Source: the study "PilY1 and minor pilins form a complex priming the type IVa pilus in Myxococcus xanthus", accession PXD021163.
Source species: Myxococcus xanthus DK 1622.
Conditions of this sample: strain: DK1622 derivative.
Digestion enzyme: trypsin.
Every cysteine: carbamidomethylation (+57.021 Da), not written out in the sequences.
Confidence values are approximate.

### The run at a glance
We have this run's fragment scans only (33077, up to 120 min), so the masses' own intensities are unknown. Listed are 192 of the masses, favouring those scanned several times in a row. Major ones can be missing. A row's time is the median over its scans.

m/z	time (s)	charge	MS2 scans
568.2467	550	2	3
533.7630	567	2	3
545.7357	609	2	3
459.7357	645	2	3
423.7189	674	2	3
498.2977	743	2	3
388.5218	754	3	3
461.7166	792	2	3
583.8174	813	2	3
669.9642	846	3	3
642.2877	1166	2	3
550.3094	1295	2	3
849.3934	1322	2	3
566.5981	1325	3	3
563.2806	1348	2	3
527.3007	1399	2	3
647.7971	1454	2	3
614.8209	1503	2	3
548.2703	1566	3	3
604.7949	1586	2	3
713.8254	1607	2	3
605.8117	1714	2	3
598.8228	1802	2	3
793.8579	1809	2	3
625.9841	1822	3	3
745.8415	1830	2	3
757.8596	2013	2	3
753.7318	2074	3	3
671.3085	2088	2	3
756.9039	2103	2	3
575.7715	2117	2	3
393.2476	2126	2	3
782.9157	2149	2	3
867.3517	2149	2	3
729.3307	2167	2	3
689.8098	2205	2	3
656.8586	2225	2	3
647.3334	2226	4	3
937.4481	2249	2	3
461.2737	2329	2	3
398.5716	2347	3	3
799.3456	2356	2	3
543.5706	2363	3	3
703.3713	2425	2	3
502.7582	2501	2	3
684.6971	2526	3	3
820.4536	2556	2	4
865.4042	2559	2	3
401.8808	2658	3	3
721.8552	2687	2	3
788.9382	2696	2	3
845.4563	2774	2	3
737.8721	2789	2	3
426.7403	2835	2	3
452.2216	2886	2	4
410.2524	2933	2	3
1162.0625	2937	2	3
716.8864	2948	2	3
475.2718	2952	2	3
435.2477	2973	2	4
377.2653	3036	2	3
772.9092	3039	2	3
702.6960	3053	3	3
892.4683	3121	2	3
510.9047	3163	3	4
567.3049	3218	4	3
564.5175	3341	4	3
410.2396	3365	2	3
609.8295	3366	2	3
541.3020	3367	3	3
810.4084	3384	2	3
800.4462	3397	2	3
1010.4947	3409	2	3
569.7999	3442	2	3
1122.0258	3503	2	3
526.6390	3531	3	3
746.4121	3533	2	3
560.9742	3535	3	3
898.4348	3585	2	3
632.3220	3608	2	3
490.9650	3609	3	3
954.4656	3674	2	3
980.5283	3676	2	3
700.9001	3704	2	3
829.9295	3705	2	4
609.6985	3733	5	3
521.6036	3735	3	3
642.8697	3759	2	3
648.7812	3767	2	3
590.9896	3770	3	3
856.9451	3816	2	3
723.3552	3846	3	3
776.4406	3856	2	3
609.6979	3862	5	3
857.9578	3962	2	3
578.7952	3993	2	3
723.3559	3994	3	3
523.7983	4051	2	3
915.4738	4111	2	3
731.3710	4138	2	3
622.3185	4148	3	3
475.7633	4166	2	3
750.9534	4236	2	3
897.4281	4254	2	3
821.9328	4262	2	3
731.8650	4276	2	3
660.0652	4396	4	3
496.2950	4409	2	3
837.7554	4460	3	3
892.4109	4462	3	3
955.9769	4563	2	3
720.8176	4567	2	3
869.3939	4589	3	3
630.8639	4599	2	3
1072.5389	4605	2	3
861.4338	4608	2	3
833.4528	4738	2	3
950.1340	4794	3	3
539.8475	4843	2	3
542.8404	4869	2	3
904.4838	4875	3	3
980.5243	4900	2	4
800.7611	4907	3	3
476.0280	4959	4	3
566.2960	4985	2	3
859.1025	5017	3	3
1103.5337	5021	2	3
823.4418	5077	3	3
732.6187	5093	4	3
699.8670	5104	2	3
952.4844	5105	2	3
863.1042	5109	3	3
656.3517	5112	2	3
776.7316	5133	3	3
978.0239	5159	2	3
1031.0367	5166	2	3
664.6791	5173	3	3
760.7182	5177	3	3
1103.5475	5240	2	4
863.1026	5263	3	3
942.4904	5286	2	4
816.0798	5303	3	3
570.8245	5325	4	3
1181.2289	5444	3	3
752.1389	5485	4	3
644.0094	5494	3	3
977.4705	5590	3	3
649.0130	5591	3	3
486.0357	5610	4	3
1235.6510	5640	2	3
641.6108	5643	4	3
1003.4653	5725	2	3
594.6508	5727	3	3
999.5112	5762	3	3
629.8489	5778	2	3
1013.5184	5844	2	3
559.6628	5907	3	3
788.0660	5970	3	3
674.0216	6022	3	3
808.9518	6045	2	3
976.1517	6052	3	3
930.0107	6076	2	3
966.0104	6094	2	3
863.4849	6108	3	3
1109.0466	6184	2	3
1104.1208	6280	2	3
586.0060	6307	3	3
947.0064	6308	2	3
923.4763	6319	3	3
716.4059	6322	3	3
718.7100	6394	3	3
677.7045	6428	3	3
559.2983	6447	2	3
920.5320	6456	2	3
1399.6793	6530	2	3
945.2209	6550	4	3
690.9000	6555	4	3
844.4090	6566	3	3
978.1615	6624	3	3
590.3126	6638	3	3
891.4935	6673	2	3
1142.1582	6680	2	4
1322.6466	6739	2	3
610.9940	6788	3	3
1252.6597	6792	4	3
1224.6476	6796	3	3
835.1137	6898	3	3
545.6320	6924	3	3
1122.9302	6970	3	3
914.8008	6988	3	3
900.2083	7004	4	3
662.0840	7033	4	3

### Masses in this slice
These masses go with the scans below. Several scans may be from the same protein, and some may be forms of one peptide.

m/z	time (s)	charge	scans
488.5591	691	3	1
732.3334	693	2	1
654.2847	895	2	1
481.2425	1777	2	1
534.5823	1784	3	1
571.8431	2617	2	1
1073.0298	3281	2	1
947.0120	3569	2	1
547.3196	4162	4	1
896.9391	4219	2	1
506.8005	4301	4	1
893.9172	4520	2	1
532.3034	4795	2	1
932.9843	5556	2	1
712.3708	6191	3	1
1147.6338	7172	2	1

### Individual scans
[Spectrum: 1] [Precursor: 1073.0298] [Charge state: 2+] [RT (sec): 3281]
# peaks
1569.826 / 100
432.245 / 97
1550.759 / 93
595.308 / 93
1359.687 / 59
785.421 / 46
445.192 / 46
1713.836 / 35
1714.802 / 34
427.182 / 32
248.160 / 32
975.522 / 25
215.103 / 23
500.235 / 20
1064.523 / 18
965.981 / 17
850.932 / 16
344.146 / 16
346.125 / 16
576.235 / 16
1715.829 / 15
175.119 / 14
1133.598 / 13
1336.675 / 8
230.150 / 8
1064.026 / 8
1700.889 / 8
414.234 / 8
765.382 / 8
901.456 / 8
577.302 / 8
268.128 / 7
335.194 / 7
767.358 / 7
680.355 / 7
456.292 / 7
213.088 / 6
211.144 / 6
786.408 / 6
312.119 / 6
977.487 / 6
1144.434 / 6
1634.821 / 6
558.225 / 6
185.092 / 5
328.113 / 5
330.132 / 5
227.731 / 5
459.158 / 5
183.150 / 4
Peak assignments:
1569.826: y_14
432.245: y_4
1550.759: b_14
595.308: y_5
1359.687: y_12
785.421: y_14^2
445.192: b_4
1713.836: b_15
427.182: b_4-H2O
248.160: y_2
215.103: b_2
1064.523: prec-NH3^2
965.981: y_17^2
850.932: y_15^2
344.146: b_3
346.125: internal-DET
576.235: b_5
1133.598: y_10
230.150: y_2-H2O
1064.026: prec-H2O^2
1700.889: y_15
414.234: y_4-H2O
901.456: y_16^2
577.302: y_5-H2O
335.194: y_3
767.358: y_7
680.355: y_12^2
211.144: internal-PL
977.487: y_9
558.225: b_5-H2O
185.092: internal-PS
328.113: internal-DET-H2O
183.150: internal-PL-CO
First choice: VDETMPLPERPIGDYPSTK
Probability correct: 0.99
Source protein: NAD dependent epimerase/dehydratase family protein (MXAN_5850, Q1D036)

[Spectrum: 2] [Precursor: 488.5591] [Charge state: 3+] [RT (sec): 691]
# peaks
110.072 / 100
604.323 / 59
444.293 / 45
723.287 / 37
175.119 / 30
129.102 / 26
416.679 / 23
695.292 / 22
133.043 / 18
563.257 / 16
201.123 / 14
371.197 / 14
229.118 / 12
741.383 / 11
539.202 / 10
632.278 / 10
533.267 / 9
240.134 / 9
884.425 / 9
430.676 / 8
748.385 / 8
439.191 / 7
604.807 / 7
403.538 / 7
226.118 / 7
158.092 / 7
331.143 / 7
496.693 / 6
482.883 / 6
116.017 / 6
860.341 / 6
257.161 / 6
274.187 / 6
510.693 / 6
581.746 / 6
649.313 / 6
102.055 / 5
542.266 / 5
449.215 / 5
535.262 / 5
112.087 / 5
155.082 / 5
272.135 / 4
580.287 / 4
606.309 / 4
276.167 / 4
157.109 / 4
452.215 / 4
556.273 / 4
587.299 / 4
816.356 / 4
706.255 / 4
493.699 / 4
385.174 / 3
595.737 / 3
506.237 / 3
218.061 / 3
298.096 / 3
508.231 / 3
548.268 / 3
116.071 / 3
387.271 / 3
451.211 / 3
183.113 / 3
Peak assignments:
110.072: imm. H
604.323: y_5
444.293: y_4
723.287: b_6
175.119: y_1
695.292: a_6
133.043: imm. C(cam)
563.257: b_5
371.197: y_6^2
741.383: y_6
539.202: b_9^2
430.676: b_7^2
158.092: y_1-NH3
331.143: internal-CGL
482.883: prec-NH3^3
860.341: b_7
257.161: y_2-NH3
274.187: y_2
510.693: b_8^2
102.055: imm. E
449.215: b_3
535.262: a_5
112.087: imm. R-NH3
157.109: y_1-H2O
587.299: y_5-NH3
706.255: b_6-NH3
506.237: b_4
218.061: internal-GC
298.096: internal-CH
508.231: y_9^2
387.271: y_3
451.211: y_7^2
First choice: RYEGGCHCGLVR
Probability correct: 0.99
Source protein: CENP-V/GFA domain-containing protein (MXAN_5977, Q1CZR1)

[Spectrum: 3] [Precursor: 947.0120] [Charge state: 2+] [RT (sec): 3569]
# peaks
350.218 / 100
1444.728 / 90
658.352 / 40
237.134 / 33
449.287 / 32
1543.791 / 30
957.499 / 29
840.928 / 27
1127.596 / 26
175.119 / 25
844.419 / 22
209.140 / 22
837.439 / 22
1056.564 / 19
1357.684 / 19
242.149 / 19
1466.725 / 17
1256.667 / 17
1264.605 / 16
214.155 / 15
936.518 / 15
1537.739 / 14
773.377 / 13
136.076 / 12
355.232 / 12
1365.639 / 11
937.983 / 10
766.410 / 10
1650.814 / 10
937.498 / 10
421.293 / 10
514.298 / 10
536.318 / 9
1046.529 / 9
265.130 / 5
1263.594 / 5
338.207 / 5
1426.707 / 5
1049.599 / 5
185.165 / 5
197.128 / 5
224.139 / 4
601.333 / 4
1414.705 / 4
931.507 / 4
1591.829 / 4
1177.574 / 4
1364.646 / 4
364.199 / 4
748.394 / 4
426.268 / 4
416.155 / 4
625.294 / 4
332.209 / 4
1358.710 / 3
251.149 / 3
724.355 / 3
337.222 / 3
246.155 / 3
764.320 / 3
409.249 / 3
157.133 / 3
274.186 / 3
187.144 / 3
Peak assignments:
350.218: b_3
1444.728: y_14
658.352: y_6
237.134: internal-VH
449.287: b_4
1543.791: y_15
957.499: y_9
840.928: y_16^2
1127.596: y_11
175.119: y_1
844.419: y_8
209.140: internal-VH-CO
837.439: b_8
1056.564: y_10
1357.684: y_13
936.518: b_9
773.377: y_7
766.410: b_7
421.293: a_4
514.298: y_4
536.318: b_5
1426.707: y_14-H2O
1049.599: b_10
185.165: a_2
601.333: y_5
748.394: b_7-H2O
332.209: b_3-H2O
First choice: LVHVSTEAVLADGSPLER
Probability correct: 0.99
Source protein: NAD dependent epimerase/dehydratase family protein (MXAN_5850, Q1D036)
Probably co-isolated: QLLATTSMDNQTELAVR, charge 2, m/z 945.98; its peaks: b_2 242.149, y_2 274.186, b_3 355.232, b_4 426.268, y_11 1263.594, y_12 1364.646

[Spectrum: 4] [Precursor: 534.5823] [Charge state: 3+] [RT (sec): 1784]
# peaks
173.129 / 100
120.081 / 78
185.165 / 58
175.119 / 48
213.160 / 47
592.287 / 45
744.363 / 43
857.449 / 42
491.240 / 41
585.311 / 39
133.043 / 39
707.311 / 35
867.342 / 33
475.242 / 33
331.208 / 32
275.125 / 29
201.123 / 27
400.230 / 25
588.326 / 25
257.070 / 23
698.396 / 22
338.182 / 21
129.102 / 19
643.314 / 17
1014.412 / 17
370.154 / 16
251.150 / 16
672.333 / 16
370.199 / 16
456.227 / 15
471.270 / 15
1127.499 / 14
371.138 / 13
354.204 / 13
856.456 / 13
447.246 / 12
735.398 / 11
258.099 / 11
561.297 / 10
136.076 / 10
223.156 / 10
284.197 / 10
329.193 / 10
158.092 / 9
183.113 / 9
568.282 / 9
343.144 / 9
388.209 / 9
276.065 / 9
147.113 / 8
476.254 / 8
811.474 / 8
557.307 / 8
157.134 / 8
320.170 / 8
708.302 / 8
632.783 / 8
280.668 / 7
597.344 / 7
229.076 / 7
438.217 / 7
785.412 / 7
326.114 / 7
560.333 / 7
Peak assignments:
173.129: a_2
120.081: imm. F
175.119: y_1
592.287: y_5
491.240: y_4
133.043: imm. C(cam)
707.311: y_6
867.342: y_7
475.242: b_4
331.208: y_3
275.125: internal-HH
201.123: b_2
588.326: b_5
338.182: b_3
1014.412: y_8
251.150: internal-IH
1127.499: y_9
447.246: a_4
735.398: b_6
223.156: internal-IH-CO
158.092: y_1-NH3
183.113: b_2-H2O
388.209: internal-IHH
276.065: internal-CD
320.170: b_3-H2O
632.783: y_10^2
560.333: a_5
First choice: SIHHLFCDTCGVR
Probability correct: 0.99
Source protein: CENP-V/GFA domain-containing protein (MXAN_5977, Q1CZR1)
Probably co-isolated: VLITANEGPR, charge 2, m/z 535.30; its peaks: b_2 213.160, y_3 329.193, y_6 643.314, y_7 744.363, y_8 857.449

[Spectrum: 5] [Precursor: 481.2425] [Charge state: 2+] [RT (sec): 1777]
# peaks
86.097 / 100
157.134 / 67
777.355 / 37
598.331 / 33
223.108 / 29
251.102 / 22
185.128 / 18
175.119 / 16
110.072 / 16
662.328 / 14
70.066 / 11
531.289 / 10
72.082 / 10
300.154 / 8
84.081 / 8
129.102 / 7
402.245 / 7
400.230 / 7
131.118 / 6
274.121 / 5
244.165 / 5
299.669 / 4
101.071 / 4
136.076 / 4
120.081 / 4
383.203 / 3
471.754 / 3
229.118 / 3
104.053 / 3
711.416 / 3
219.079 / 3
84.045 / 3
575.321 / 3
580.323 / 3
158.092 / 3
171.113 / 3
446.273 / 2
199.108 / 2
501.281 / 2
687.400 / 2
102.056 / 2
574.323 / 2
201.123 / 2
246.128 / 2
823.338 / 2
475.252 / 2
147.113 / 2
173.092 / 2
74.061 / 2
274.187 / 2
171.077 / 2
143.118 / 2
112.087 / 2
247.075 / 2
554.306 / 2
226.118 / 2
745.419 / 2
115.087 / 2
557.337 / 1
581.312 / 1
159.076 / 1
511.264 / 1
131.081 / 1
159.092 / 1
Peak assignments:
86.097: imm. L/I
157.134: a_2
777.355: y_6
185.128: b_2
175.119: y_1
662.328: y_5
531.289: y_4
72.082: imm. V
300.154: b_3
402.245: y_3
101.071: imm. Q
229.118: internal-LD
104.053: imm. M
219.079: internal-DM-CO
84.045: imm. E-H2O
158.092: y_1-NH3
102.056: imm. E
201.123: internal-LD-CO
274.187: y_2
112.087: imm. R-NH3
247.075: internal-DM
First choice: ALDMEQVR
Probability correct: 0.99
Source protein: Thioredoxin (trx, Q1CXA8)

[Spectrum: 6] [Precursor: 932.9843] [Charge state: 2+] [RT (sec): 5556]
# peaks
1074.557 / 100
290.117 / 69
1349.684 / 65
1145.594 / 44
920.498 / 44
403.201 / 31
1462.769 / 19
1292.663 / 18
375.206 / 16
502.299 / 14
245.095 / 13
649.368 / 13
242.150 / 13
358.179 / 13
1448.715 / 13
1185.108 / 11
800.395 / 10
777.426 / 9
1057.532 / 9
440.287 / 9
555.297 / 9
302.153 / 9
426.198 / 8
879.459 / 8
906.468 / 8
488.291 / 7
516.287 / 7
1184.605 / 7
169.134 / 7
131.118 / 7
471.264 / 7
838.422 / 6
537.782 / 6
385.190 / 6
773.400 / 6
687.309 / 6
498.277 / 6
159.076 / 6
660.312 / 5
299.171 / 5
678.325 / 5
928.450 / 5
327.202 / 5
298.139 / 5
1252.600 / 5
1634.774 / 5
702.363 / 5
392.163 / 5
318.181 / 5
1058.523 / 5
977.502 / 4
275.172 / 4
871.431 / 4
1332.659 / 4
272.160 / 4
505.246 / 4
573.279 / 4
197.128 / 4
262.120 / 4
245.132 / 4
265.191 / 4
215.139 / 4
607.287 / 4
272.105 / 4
Peak assignments:
1074.557: y_9
290.117: b_3
1349.684: y_12
1145.594: y_10
403.201: b_4
1462.769: y_13
1292.663: y_11
375.206: a_4
502.299: y_4
649.368: y_5
242.150: internal-LQ
777.426: y_6
1057.532: y_9-NH3
555.297: b_6-H2O
302.153: internal-GML
426.198: internal-PAEQ
906.468: y_7
488.291: a_5
516.287: b_5
537.782: y_9^2
385.190: b_4-H2O
773.400: b_8-H2O
687.309: internal-PAEQFN
498.277: b_5-H2O
159.076: b_2
298.139: internal-PAE
702.363: b_7-H2O
318.181: internal-LGF
977.502: y_8
275.172: y_2
1332.659: y_12-NH3
262.120: a_3
245.132: internal-ML
272.105: b_3-H2O
First choice: TGMLLGFAPAEQFNLQK
Probability correct: 0.99
Source protein: CENP-V/GFA domain-containing protein (MXAN_5977, Q1CZR1)

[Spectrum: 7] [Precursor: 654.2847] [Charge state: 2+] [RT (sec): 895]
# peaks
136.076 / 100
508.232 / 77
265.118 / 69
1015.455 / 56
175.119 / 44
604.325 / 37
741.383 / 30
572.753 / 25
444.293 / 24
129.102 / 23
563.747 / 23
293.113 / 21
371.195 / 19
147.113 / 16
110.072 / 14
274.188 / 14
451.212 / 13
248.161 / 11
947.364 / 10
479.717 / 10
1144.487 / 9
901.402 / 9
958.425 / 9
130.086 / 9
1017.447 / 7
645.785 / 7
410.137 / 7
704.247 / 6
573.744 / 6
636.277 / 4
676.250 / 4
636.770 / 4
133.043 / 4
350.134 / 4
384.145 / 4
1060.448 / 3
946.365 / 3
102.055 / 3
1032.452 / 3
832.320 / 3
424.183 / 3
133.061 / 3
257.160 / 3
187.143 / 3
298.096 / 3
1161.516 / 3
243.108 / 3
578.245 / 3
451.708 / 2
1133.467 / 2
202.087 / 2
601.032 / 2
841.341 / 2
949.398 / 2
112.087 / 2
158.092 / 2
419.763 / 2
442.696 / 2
Compared with scan 2, the neutral mass is about 156.10 Da lighter. The peaks in common include scan 2's y_1, y_2, y_4, y_5, y_6, y_6^2, y_7^2 and y_9^2. Moved by the same mass: that scan's b_3 to 293.113 (b_2 here), b_4 to 350.134 (b_3 here), b_7 to 704.247 (b_6 here).
Peak assignments:
136.076: imm. Y
508.232: y_9^2
265.118: a_2
1015.455: y_9
175.119: y_1
604.325: y_5
741.383: y_6
572.753: y_10^2
444.293: y_4
563.747: y_10-H2O^2
293.113: b_2
371.195: y_6^2
110.072: imm. H
274.188: y_2
451.212: y_7^2
479.717: y_8^2
1144.487: y_10
901.402: y_7
958.425: y_8
704.247: b_6
676.250: a_6
133.043: imm. C(cam)
350.134: b_3
102.055: imm. E
257.160: y_2-NH3
298.096: internal-CH
112.087: imm. R-NH3
158.092: y_1-NH3
442.696: y_7-NH3^2
First choice: YEGGCHCGLVR
Probability correct: 0.99
Source protein: CENP-V/GFA domain-containing protein (MXAN_5977, Q1CZR1)

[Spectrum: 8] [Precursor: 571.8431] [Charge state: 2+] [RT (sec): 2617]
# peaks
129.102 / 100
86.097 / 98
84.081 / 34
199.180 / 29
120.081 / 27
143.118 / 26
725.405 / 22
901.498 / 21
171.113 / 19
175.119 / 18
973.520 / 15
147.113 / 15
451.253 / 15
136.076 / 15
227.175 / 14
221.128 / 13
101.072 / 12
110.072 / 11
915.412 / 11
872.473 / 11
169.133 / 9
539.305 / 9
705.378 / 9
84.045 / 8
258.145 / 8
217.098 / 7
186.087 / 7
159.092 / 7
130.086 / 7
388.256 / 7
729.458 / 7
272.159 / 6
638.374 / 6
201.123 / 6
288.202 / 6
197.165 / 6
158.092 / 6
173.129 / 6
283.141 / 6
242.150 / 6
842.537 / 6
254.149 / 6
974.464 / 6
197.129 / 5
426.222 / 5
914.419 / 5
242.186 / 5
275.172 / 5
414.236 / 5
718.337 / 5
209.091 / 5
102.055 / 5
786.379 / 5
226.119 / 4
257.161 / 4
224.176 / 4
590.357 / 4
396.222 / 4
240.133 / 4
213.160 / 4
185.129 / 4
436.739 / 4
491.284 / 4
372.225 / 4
Peak assignments:
129.102: y_1-H2O
86.097: imm. L/I
84.081: imm. K-NH3
901.498: y_9
147.113: y_1
451.253: y_9^2
705.378: y_7
258.145: internal-GSL
130.086: y_1-NH3
242.186: b_2
224.176: b_2-H2O
590.357: y_6
240.133: internal-GSL-H2O
491.284: y_5
First choice: KLPVDVGSLSK
Probability correct: 0.90
Not ruled out: GDKLELVLQK (prob. 0.05)
Source protein: Mechanosensitive ion channel family protein (MXAN_5687, Q1D0J8)

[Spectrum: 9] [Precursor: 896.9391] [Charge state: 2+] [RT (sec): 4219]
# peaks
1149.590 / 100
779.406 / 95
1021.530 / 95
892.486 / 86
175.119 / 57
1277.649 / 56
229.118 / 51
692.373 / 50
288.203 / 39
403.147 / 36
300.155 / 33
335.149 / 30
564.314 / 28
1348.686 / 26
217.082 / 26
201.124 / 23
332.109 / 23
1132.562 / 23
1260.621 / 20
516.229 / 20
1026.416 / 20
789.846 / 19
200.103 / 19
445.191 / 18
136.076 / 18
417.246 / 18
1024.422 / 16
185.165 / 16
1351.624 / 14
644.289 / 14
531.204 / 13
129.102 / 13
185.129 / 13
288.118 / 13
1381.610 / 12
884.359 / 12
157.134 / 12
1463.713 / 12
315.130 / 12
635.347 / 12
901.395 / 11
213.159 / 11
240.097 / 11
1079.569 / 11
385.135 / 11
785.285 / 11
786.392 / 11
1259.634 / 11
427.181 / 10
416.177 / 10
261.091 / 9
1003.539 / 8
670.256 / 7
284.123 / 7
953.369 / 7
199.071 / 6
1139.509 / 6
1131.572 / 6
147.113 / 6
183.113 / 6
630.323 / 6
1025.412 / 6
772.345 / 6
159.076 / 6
Peak assignments:
1149.590: y_10
779.406: y_7
1021.530: y_9
892.486: y_8
175.119: y_1
1277.649: y_11
229.118: b_2
692.373: y_6
288.203: y_2
403.147: internal-DTDA
564.314: y_4
1348.686: y_12
217.082: internal-DT
201.124: a_2
332.109: internal-DTD
1132.562: y_10-NH3
1260.621: y_11-NH3
516.229: b_5
200.103: internal-AQ
445.191: b_4
417.246: y_3
644.289: b_6
288.118: internal-TDA
884.359: b_8-NH3
1463.713: y_13
315.130: internal-DAQ
635.347: y_5
901.395: b_8
1259.634: y_11-H2O
427.181: b_4-H2O
416.177: internal-TDAQ
199.071: internal-DT-H2O
1131.572: y_10-H2O
630.323: y_11-H2O^2
772.345: b_7
First choice: IDTDAQQELSGAFEIR
Probability correct: 0.99
Source protein: Thioredoxin (trx, Q1CXA8)
Probably co-isolated: ALDINQLAAVDGYDCR, charge 2, m/z 897.43; its peaks: b_2 185.129, b_3 300.155, y_2 335.149, y_5 670.256, y_6 785.285, y_10 1139.509, y_12 1381.610

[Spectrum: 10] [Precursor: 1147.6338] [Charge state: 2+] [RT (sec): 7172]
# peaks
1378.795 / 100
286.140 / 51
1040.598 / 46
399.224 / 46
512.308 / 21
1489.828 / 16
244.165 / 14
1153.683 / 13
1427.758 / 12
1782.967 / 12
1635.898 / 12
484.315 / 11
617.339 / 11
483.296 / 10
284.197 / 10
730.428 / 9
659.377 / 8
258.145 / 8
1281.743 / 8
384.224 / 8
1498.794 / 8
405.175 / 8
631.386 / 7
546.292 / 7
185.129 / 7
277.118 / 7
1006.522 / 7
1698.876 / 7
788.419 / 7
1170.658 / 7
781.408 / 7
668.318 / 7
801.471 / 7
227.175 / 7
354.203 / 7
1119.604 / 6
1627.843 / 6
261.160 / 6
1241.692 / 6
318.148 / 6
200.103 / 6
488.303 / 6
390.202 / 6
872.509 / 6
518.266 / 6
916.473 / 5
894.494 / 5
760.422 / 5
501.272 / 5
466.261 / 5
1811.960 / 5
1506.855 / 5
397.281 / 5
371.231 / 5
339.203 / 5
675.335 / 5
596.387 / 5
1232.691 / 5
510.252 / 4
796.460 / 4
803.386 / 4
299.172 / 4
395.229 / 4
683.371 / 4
Peak assignments:
1378.795: y_14
286.140: b_3
1040.598: y_10
399.224: b_4
512.308: b_5
1489.828: y_15-NH3
1153.683: y_11
1782.967: y_17
1635.898: y_16
484.315: a_5
284.197: internal-GIL
730.428: y_6
659.377: b_6
258.145: a_3
1281.743: y_13
405.175: internal-FEQ
631.386: a_6
185.129: internal-AL
277.118: internal-FE
788.419: b_7
801.471: y_7
227.175: internal-IL
261.160: internal-LF
488.303: y_4
390.202: internal-LFE
872.509: y_8
916.473: b_8
760.422: a_7
1506.855: y_15
397.281: internal-GILL
371.231: a_4
339.203: internal-PGAL
First choice: DGILLFEQPGALPAAALEDLLK
Probability correct: 0.99
Source protein: Thioredoxin (trx, Q1CXA8)

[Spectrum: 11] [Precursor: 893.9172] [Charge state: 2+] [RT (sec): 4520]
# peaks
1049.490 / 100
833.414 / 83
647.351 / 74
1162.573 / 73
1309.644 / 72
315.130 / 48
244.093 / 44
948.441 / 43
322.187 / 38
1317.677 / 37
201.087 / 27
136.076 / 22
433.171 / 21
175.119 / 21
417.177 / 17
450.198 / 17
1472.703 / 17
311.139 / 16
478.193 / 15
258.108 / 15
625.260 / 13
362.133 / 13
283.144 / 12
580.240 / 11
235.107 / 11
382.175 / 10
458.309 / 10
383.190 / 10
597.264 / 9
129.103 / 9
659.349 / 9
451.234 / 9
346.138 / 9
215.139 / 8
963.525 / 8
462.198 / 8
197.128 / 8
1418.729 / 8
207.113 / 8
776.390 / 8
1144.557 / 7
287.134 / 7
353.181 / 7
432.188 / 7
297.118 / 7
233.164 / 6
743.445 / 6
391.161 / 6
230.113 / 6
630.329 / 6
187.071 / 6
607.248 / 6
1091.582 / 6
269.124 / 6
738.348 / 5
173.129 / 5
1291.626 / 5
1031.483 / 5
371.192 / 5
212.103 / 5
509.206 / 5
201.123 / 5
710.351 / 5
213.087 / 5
Peak assignments:
1049.490: y_9
833.414: y_7
647.351: y_5
1162.573: y_10
1309.644: y_11
315.130: b_4
244.093: b_3
948.441: y_8
322.187: y_2
201.087: internal-EA
136.076: imm. Y
175.119: y_1
450.198: a_5
1472.703: y_12
311.139: internal-YF
478.193: b_5
258.108: internal-GEA
625.260: b_6
283.144: internal-YF-CO
235.107: internal-AY
382.175: internal-AYF
383.190: internal-GEPV
597.264: a_6
451.234: y_3
215.139: internal-LT
197.128: internal-PV
207.113: internal-AY-CO
776.390: y_6
1144.557: y_10-H2O
287.134: a_4
297.118: b_4-H2O
630.329: y_5-NH3
187.071: internal-GE
607.248: b_6-H2O
738.348: b_7
1291.626: y_11-H2O
1031.483: y_9-H2O
710.351: a_7
First choice: GGEAYFLTDGEPVEFR
Probability correct: 0.99
Source protein: NAD dependent epimerase/dehydratase family protein (MXAN_5850, Q1D036)

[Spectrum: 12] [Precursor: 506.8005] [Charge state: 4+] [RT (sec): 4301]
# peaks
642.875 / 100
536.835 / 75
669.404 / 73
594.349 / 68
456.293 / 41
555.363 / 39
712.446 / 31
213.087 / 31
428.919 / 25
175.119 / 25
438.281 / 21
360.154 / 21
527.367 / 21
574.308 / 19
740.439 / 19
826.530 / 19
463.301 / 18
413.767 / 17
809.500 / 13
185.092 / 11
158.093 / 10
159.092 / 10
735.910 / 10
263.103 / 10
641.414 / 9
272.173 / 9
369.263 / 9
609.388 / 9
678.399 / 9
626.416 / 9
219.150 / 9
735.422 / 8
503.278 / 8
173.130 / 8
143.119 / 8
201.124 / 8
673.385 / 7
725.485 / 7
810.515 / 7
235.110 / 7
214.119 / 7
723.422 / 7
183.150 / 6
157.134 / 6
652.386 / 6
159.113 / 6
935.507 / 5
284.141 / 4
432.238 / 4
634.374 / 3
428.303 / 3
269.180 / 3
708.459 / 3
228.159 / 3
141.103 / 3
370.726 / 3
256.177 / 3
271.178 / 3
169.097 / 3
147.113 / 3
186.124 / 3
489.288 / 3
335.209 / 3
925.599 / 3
Peak assignments:
642.875: y_11^2
536.835: y_9^2
669.404: b_6
594.349: y_10^2
456.293: b_4
555.363: b_5
712.446: a_7
213.087: internal-PD
428.919: y_11^3
175.119: y_1
438.281: b_4-H2O
360.154: internal-PDF
527.367: a_5
740.439: b_7
826.530: y_7
463.301: y_8^2
413.767: y_7^2
809.500: y_7-NH3
185.092: internal-PD-CO
158.093: y_1-NH3
263.103: internal-DF
641.414: a_6
272.173: y_2
369.263: b_3
609.388: y_5-NH3
678.399: y_12^2
626.416: y_5
735.422: y_13^2
173.130: internal-LS-CO
201.124: internal-LS
725.485: y_6
235.110: internal-DF-CO
214.119: internal-VN
723.422: b_7-NH3
652.386: b_6-NH3
935.507: b_9-NH3
269.180: b_5-H2O^2
708.459: y_6-NH3
141.103: internal-AP-CO
370.726: b_7^2
256.177: b_2
169.097: internal-AP
186.124: internal-VN-CO
335.209: b_6^2
925.599: y_8
First choice: RVLSVNAPDFVTVVVRPR
Probability correct: 0.99
Source protein: NAD dependent epimerase/dehydratase family protein (MXAN_5850, Q1D036)

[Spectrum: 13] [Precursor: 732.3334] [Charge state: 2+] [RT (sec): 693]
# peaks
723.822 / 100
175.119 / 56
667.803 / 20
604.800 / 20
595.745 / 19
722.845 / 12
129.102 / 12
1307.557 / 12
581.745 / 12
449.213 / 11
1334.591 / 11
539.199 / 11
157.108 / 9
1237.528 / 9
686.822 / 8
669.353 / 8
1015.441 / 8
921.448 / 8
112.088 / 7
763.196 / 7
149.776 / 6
The same neutral mass as scan 2, in a different charge state and at about the same time. Shared peaks include scan 2's b_3, b_9^2 and y_1.
Peak assignments:
723.822: prec-NH3^2
175.119: y_1
595.745: b_10^2
1307.557: y_11
449.213: b_3
539.199: b_9^2
157.108: y_1-H2O
1015.441: y_9
112.088: imm. R-NH3
First choice: RYEGGCHCGLVR
Probability correct: 0.90
Source protein: CENP-V/GFA domain-containing protein (MXAN_5977, Q1CZR1)

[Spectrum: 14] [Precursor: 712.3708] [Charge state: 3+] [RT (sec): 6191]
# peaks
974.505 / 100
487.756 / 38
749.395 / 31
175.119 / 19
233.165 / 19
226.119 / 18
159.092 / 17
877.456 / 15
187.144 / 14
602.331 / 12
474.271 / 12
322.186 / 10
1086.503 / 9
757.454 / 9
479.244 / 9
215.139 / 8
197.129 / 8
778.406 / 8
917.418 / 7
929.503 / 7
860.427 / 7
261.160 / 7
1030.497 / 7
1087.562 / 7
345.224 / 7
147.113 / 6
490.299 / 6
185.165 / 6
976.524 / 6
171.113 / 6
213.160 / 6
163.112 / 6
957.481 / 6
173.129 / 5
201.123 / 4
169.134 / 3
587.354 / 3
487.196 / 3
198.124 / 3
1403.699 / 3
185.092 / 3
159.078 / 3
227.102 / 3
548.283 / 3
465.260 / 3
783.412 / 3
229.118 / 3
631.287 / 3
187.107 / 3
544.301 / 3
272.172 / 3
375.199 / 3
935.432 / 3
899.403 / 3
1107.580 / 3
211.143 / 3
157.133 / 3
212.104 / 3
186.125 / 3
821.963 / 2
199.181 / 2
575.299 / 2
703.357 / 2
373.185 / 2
Peak assignments:
974.505: y_8
487.756: y_8^2
749.395: y_6
175.119: y_1
233.165: a_2
226.119: internal-PQ
159.092: imm. W
877.456: y_7
602.331: y_5
474.271: y_4
479.244: y_8-NH3^2
917.418: b_9-H2O
860.427: y_7-NH3
261.160: b_2
1030.497: b_10-H2O
345.224: y_3
171.113: internal-AV
957.481: y_8-NH3
173.129: internal-SL-CO
201.123: internal-SL
198.124: internal-PQ-CO
544.301: y_9^2
375.199: y_6^2
935.432: b_9
211.143: internal-LP
575.299: b_5
373.185: internal-PQF
First choice: FIWGAGDTSLLPQFQEAVR
Probability correct: 0.99
Source protein: NAD dependent epimerase/dehydratase family protein (MXAN_5850, Q1D036)

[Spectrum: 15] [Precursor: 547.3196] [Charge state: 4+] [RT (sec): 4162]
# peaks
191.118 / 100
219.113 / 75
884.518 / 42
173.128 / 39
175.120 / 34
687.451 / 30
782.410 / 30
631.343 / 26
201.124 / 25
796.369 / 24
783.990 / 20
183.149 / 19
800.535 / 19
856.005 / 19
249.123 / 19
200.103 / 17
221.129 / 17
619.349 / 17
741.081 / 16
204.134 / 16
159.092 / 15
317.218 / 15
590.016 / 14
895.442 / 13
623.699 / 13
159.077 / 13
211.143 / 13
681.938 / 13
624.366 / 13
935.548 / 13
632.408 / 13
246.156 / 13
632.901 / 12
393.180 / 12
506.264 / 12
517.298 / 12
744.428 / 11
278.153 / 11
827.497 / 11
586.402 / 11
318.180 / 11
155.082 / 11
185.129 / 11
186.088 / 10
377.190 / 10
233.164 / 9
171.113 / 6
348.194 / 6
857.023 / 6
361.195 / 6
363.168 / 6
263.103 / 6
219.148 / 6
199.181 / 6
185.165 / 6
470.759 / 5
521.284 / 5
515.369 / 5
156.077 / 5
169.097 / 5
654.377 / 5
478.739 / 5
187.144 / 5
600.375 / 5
Peak assignments:
191.118: a_2
219.113: b_2
884.518: y_17^2
173.128: internal-VT-CO
175.120: y_1
687.451: y_6
201.124: internal-VT
783.990: y_14^2
800.535: y_7
856.005: y_16^2
590.016: y_17^3
623.699: y_18^3
159.077: internal-TG
681.938: y_12^2
632.408: y_11^2
827.497: y_15^2
586.402: y_5
318.180: b_3
185.129: internal-AL
348.194: internal-FVT
515.369: y_4
First choice: AFVTGGSGFVGRHLLTALKVR
Probability correct: 0.99
Source protein: NAD dependent epimerase/dehydratase family protein (MXAN_5850, Q1D036)
Probably co-isolated: APLHDFDVLNAELGK, charge 3, m/z 546.96; its peaks: b_2 169.097, y_2 204.134, y_3 317.218, y_5 517.298, y_6 631.343, y_7 744.428

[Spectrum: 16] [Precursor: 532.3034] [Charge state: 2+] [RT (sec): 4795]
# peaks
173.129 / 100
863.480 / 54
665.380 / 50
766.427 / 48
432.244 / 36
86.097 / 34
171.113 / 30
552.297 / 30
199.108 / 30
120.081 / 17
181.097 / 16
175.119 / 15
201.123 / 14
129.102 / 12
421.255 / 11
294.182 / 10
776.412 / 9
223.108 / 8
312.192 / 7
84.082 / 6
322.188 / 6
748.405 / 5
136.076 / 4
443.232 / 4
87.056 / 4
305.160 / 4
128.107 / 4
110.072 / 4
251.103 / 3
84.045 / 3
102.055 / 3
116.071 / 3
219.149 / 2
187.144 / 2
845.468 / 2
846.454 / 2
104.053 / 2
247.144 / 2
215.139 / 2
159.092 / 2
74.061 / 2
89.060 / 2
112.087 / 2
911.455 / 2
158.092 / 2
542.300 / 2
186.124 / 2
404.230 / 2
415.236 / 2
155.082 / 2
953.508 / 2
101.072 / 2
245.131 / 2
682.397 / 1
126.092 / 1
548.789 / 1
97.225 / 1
Peak assignments:
173.129: a_2
863.480: y_7
665.380: y_5
766.427: y_6
432.244: y_7^2
86.097: imm. L/I
171.113: internal-PT-CO
552.297: y_4
199.108: internal-PT
120.081: imm. F
181.097: internal-PT-H2O
175.119: y_1
201.123: b_2
421.255: y_3
294.182: internal-IPT-H2O
312.192: internal-IPT
322.188: y_2
443.232: internal-PTLM
305.160: y_2-NH3
219.149: internal-VF-CO
187.144: internal-TL-CO
845.468: y_7-H2O
846.454: y_7-NH3
104.053: imm. M
247.144: internal-VF
215.139: internal-TL
74.061: imm. T
112.087: imm. R-NH3
158.092: y_1-NH3
542.300: internal-PTLMV
404.230: y_3-NH3
245.131: internal-LM
First choice: SIPTLMVFR
Probability correct: 0.99
Source protein: Thioredoxin (trx, Q1CXA8)

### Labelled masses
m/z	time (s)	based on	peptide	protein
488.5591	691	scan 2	RYEGGCHCGLVR	CENP-V/GFA domain-containing protein (Q1CZR1)
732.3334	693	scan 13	RYEGGCHCGLVR	CENP-V/GFA domain-containing protein (Q1CZR1)
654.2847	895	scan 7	YEGGCHCGLVR	CENP-V/GFA domain-containing protein (Q1CZR1)
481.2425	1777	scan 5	ALDMEQVR	trx
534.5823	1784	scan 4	SIHHLFCDTCGVR	CENP-V/GFA domain-containing protein (Q1CZR1)
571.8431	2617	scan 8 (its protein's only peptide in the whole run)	KLPVDVGSLSK	Mechanosensitive ion channel family protein (Q1D0J8) (rests on one peptide)
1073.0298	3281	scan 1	VDETMPLPERPIGDYPSTK	NAD dependent epimerase/dehydratase family protein (Q1D036)
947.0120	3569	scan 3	LVHVSTEAVLADGSPLER	NAD dependent epimerase/dehydratase family protein (Q1D036)
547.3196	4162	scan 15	AFVTGGSGFVGRHLLTALKVR	NAD dependent epimerase/dehydratase family protein (Q1D036)
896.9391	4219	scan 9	IDTDAQQELSGAFEIR	trx
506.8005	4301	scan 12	RVLSVNAPDFVTVVVRPR	NAD dependent epimerase/dehydratase family protein (Q1D036)
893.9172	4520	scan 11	GGEAYFLTDGEPVEFR	NAD dependent epimerase/dehydratase family protein (Q1D036)
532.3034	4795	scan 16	SIPTLMVFR	trx
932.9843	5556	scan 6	TGMLLGFAPAEQFNLQK	CENP-V/GFA domain-containing protein (Q1CZR1)
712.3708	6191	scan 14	FIWGAGDTSLLPQFQEAVR	NAD dependent epimerase/dehydratase family protein (Q1D036)
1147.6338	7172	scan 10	DGILLFEQPGALPAAALEDLLK	trx

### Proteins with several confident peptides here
- Scans 1, 3, 11, 12, 14 and 15: 6 peptides of NAD dependent epimerase/dehydratase family protein (MXAN_5850, Q1D036). These scans cover residues 6-26, 110-146, 152-188 and 223-238 of its 334 residues.
- Scans 2, 4, 6, 7 and 13: 4 peptides of CENP-V/GFA domain-containing protein (MXAN_5977, Q1CZR1). These scans cover residues 19-30, 52-68 and 82-94 of its 133 residues.
- Scans 5, 9, 10 and 16: 4 peptides of Thioredoxin (trx, Q1CXA8). These scans cover residues 55-101 and 105-112 of its 125 residues.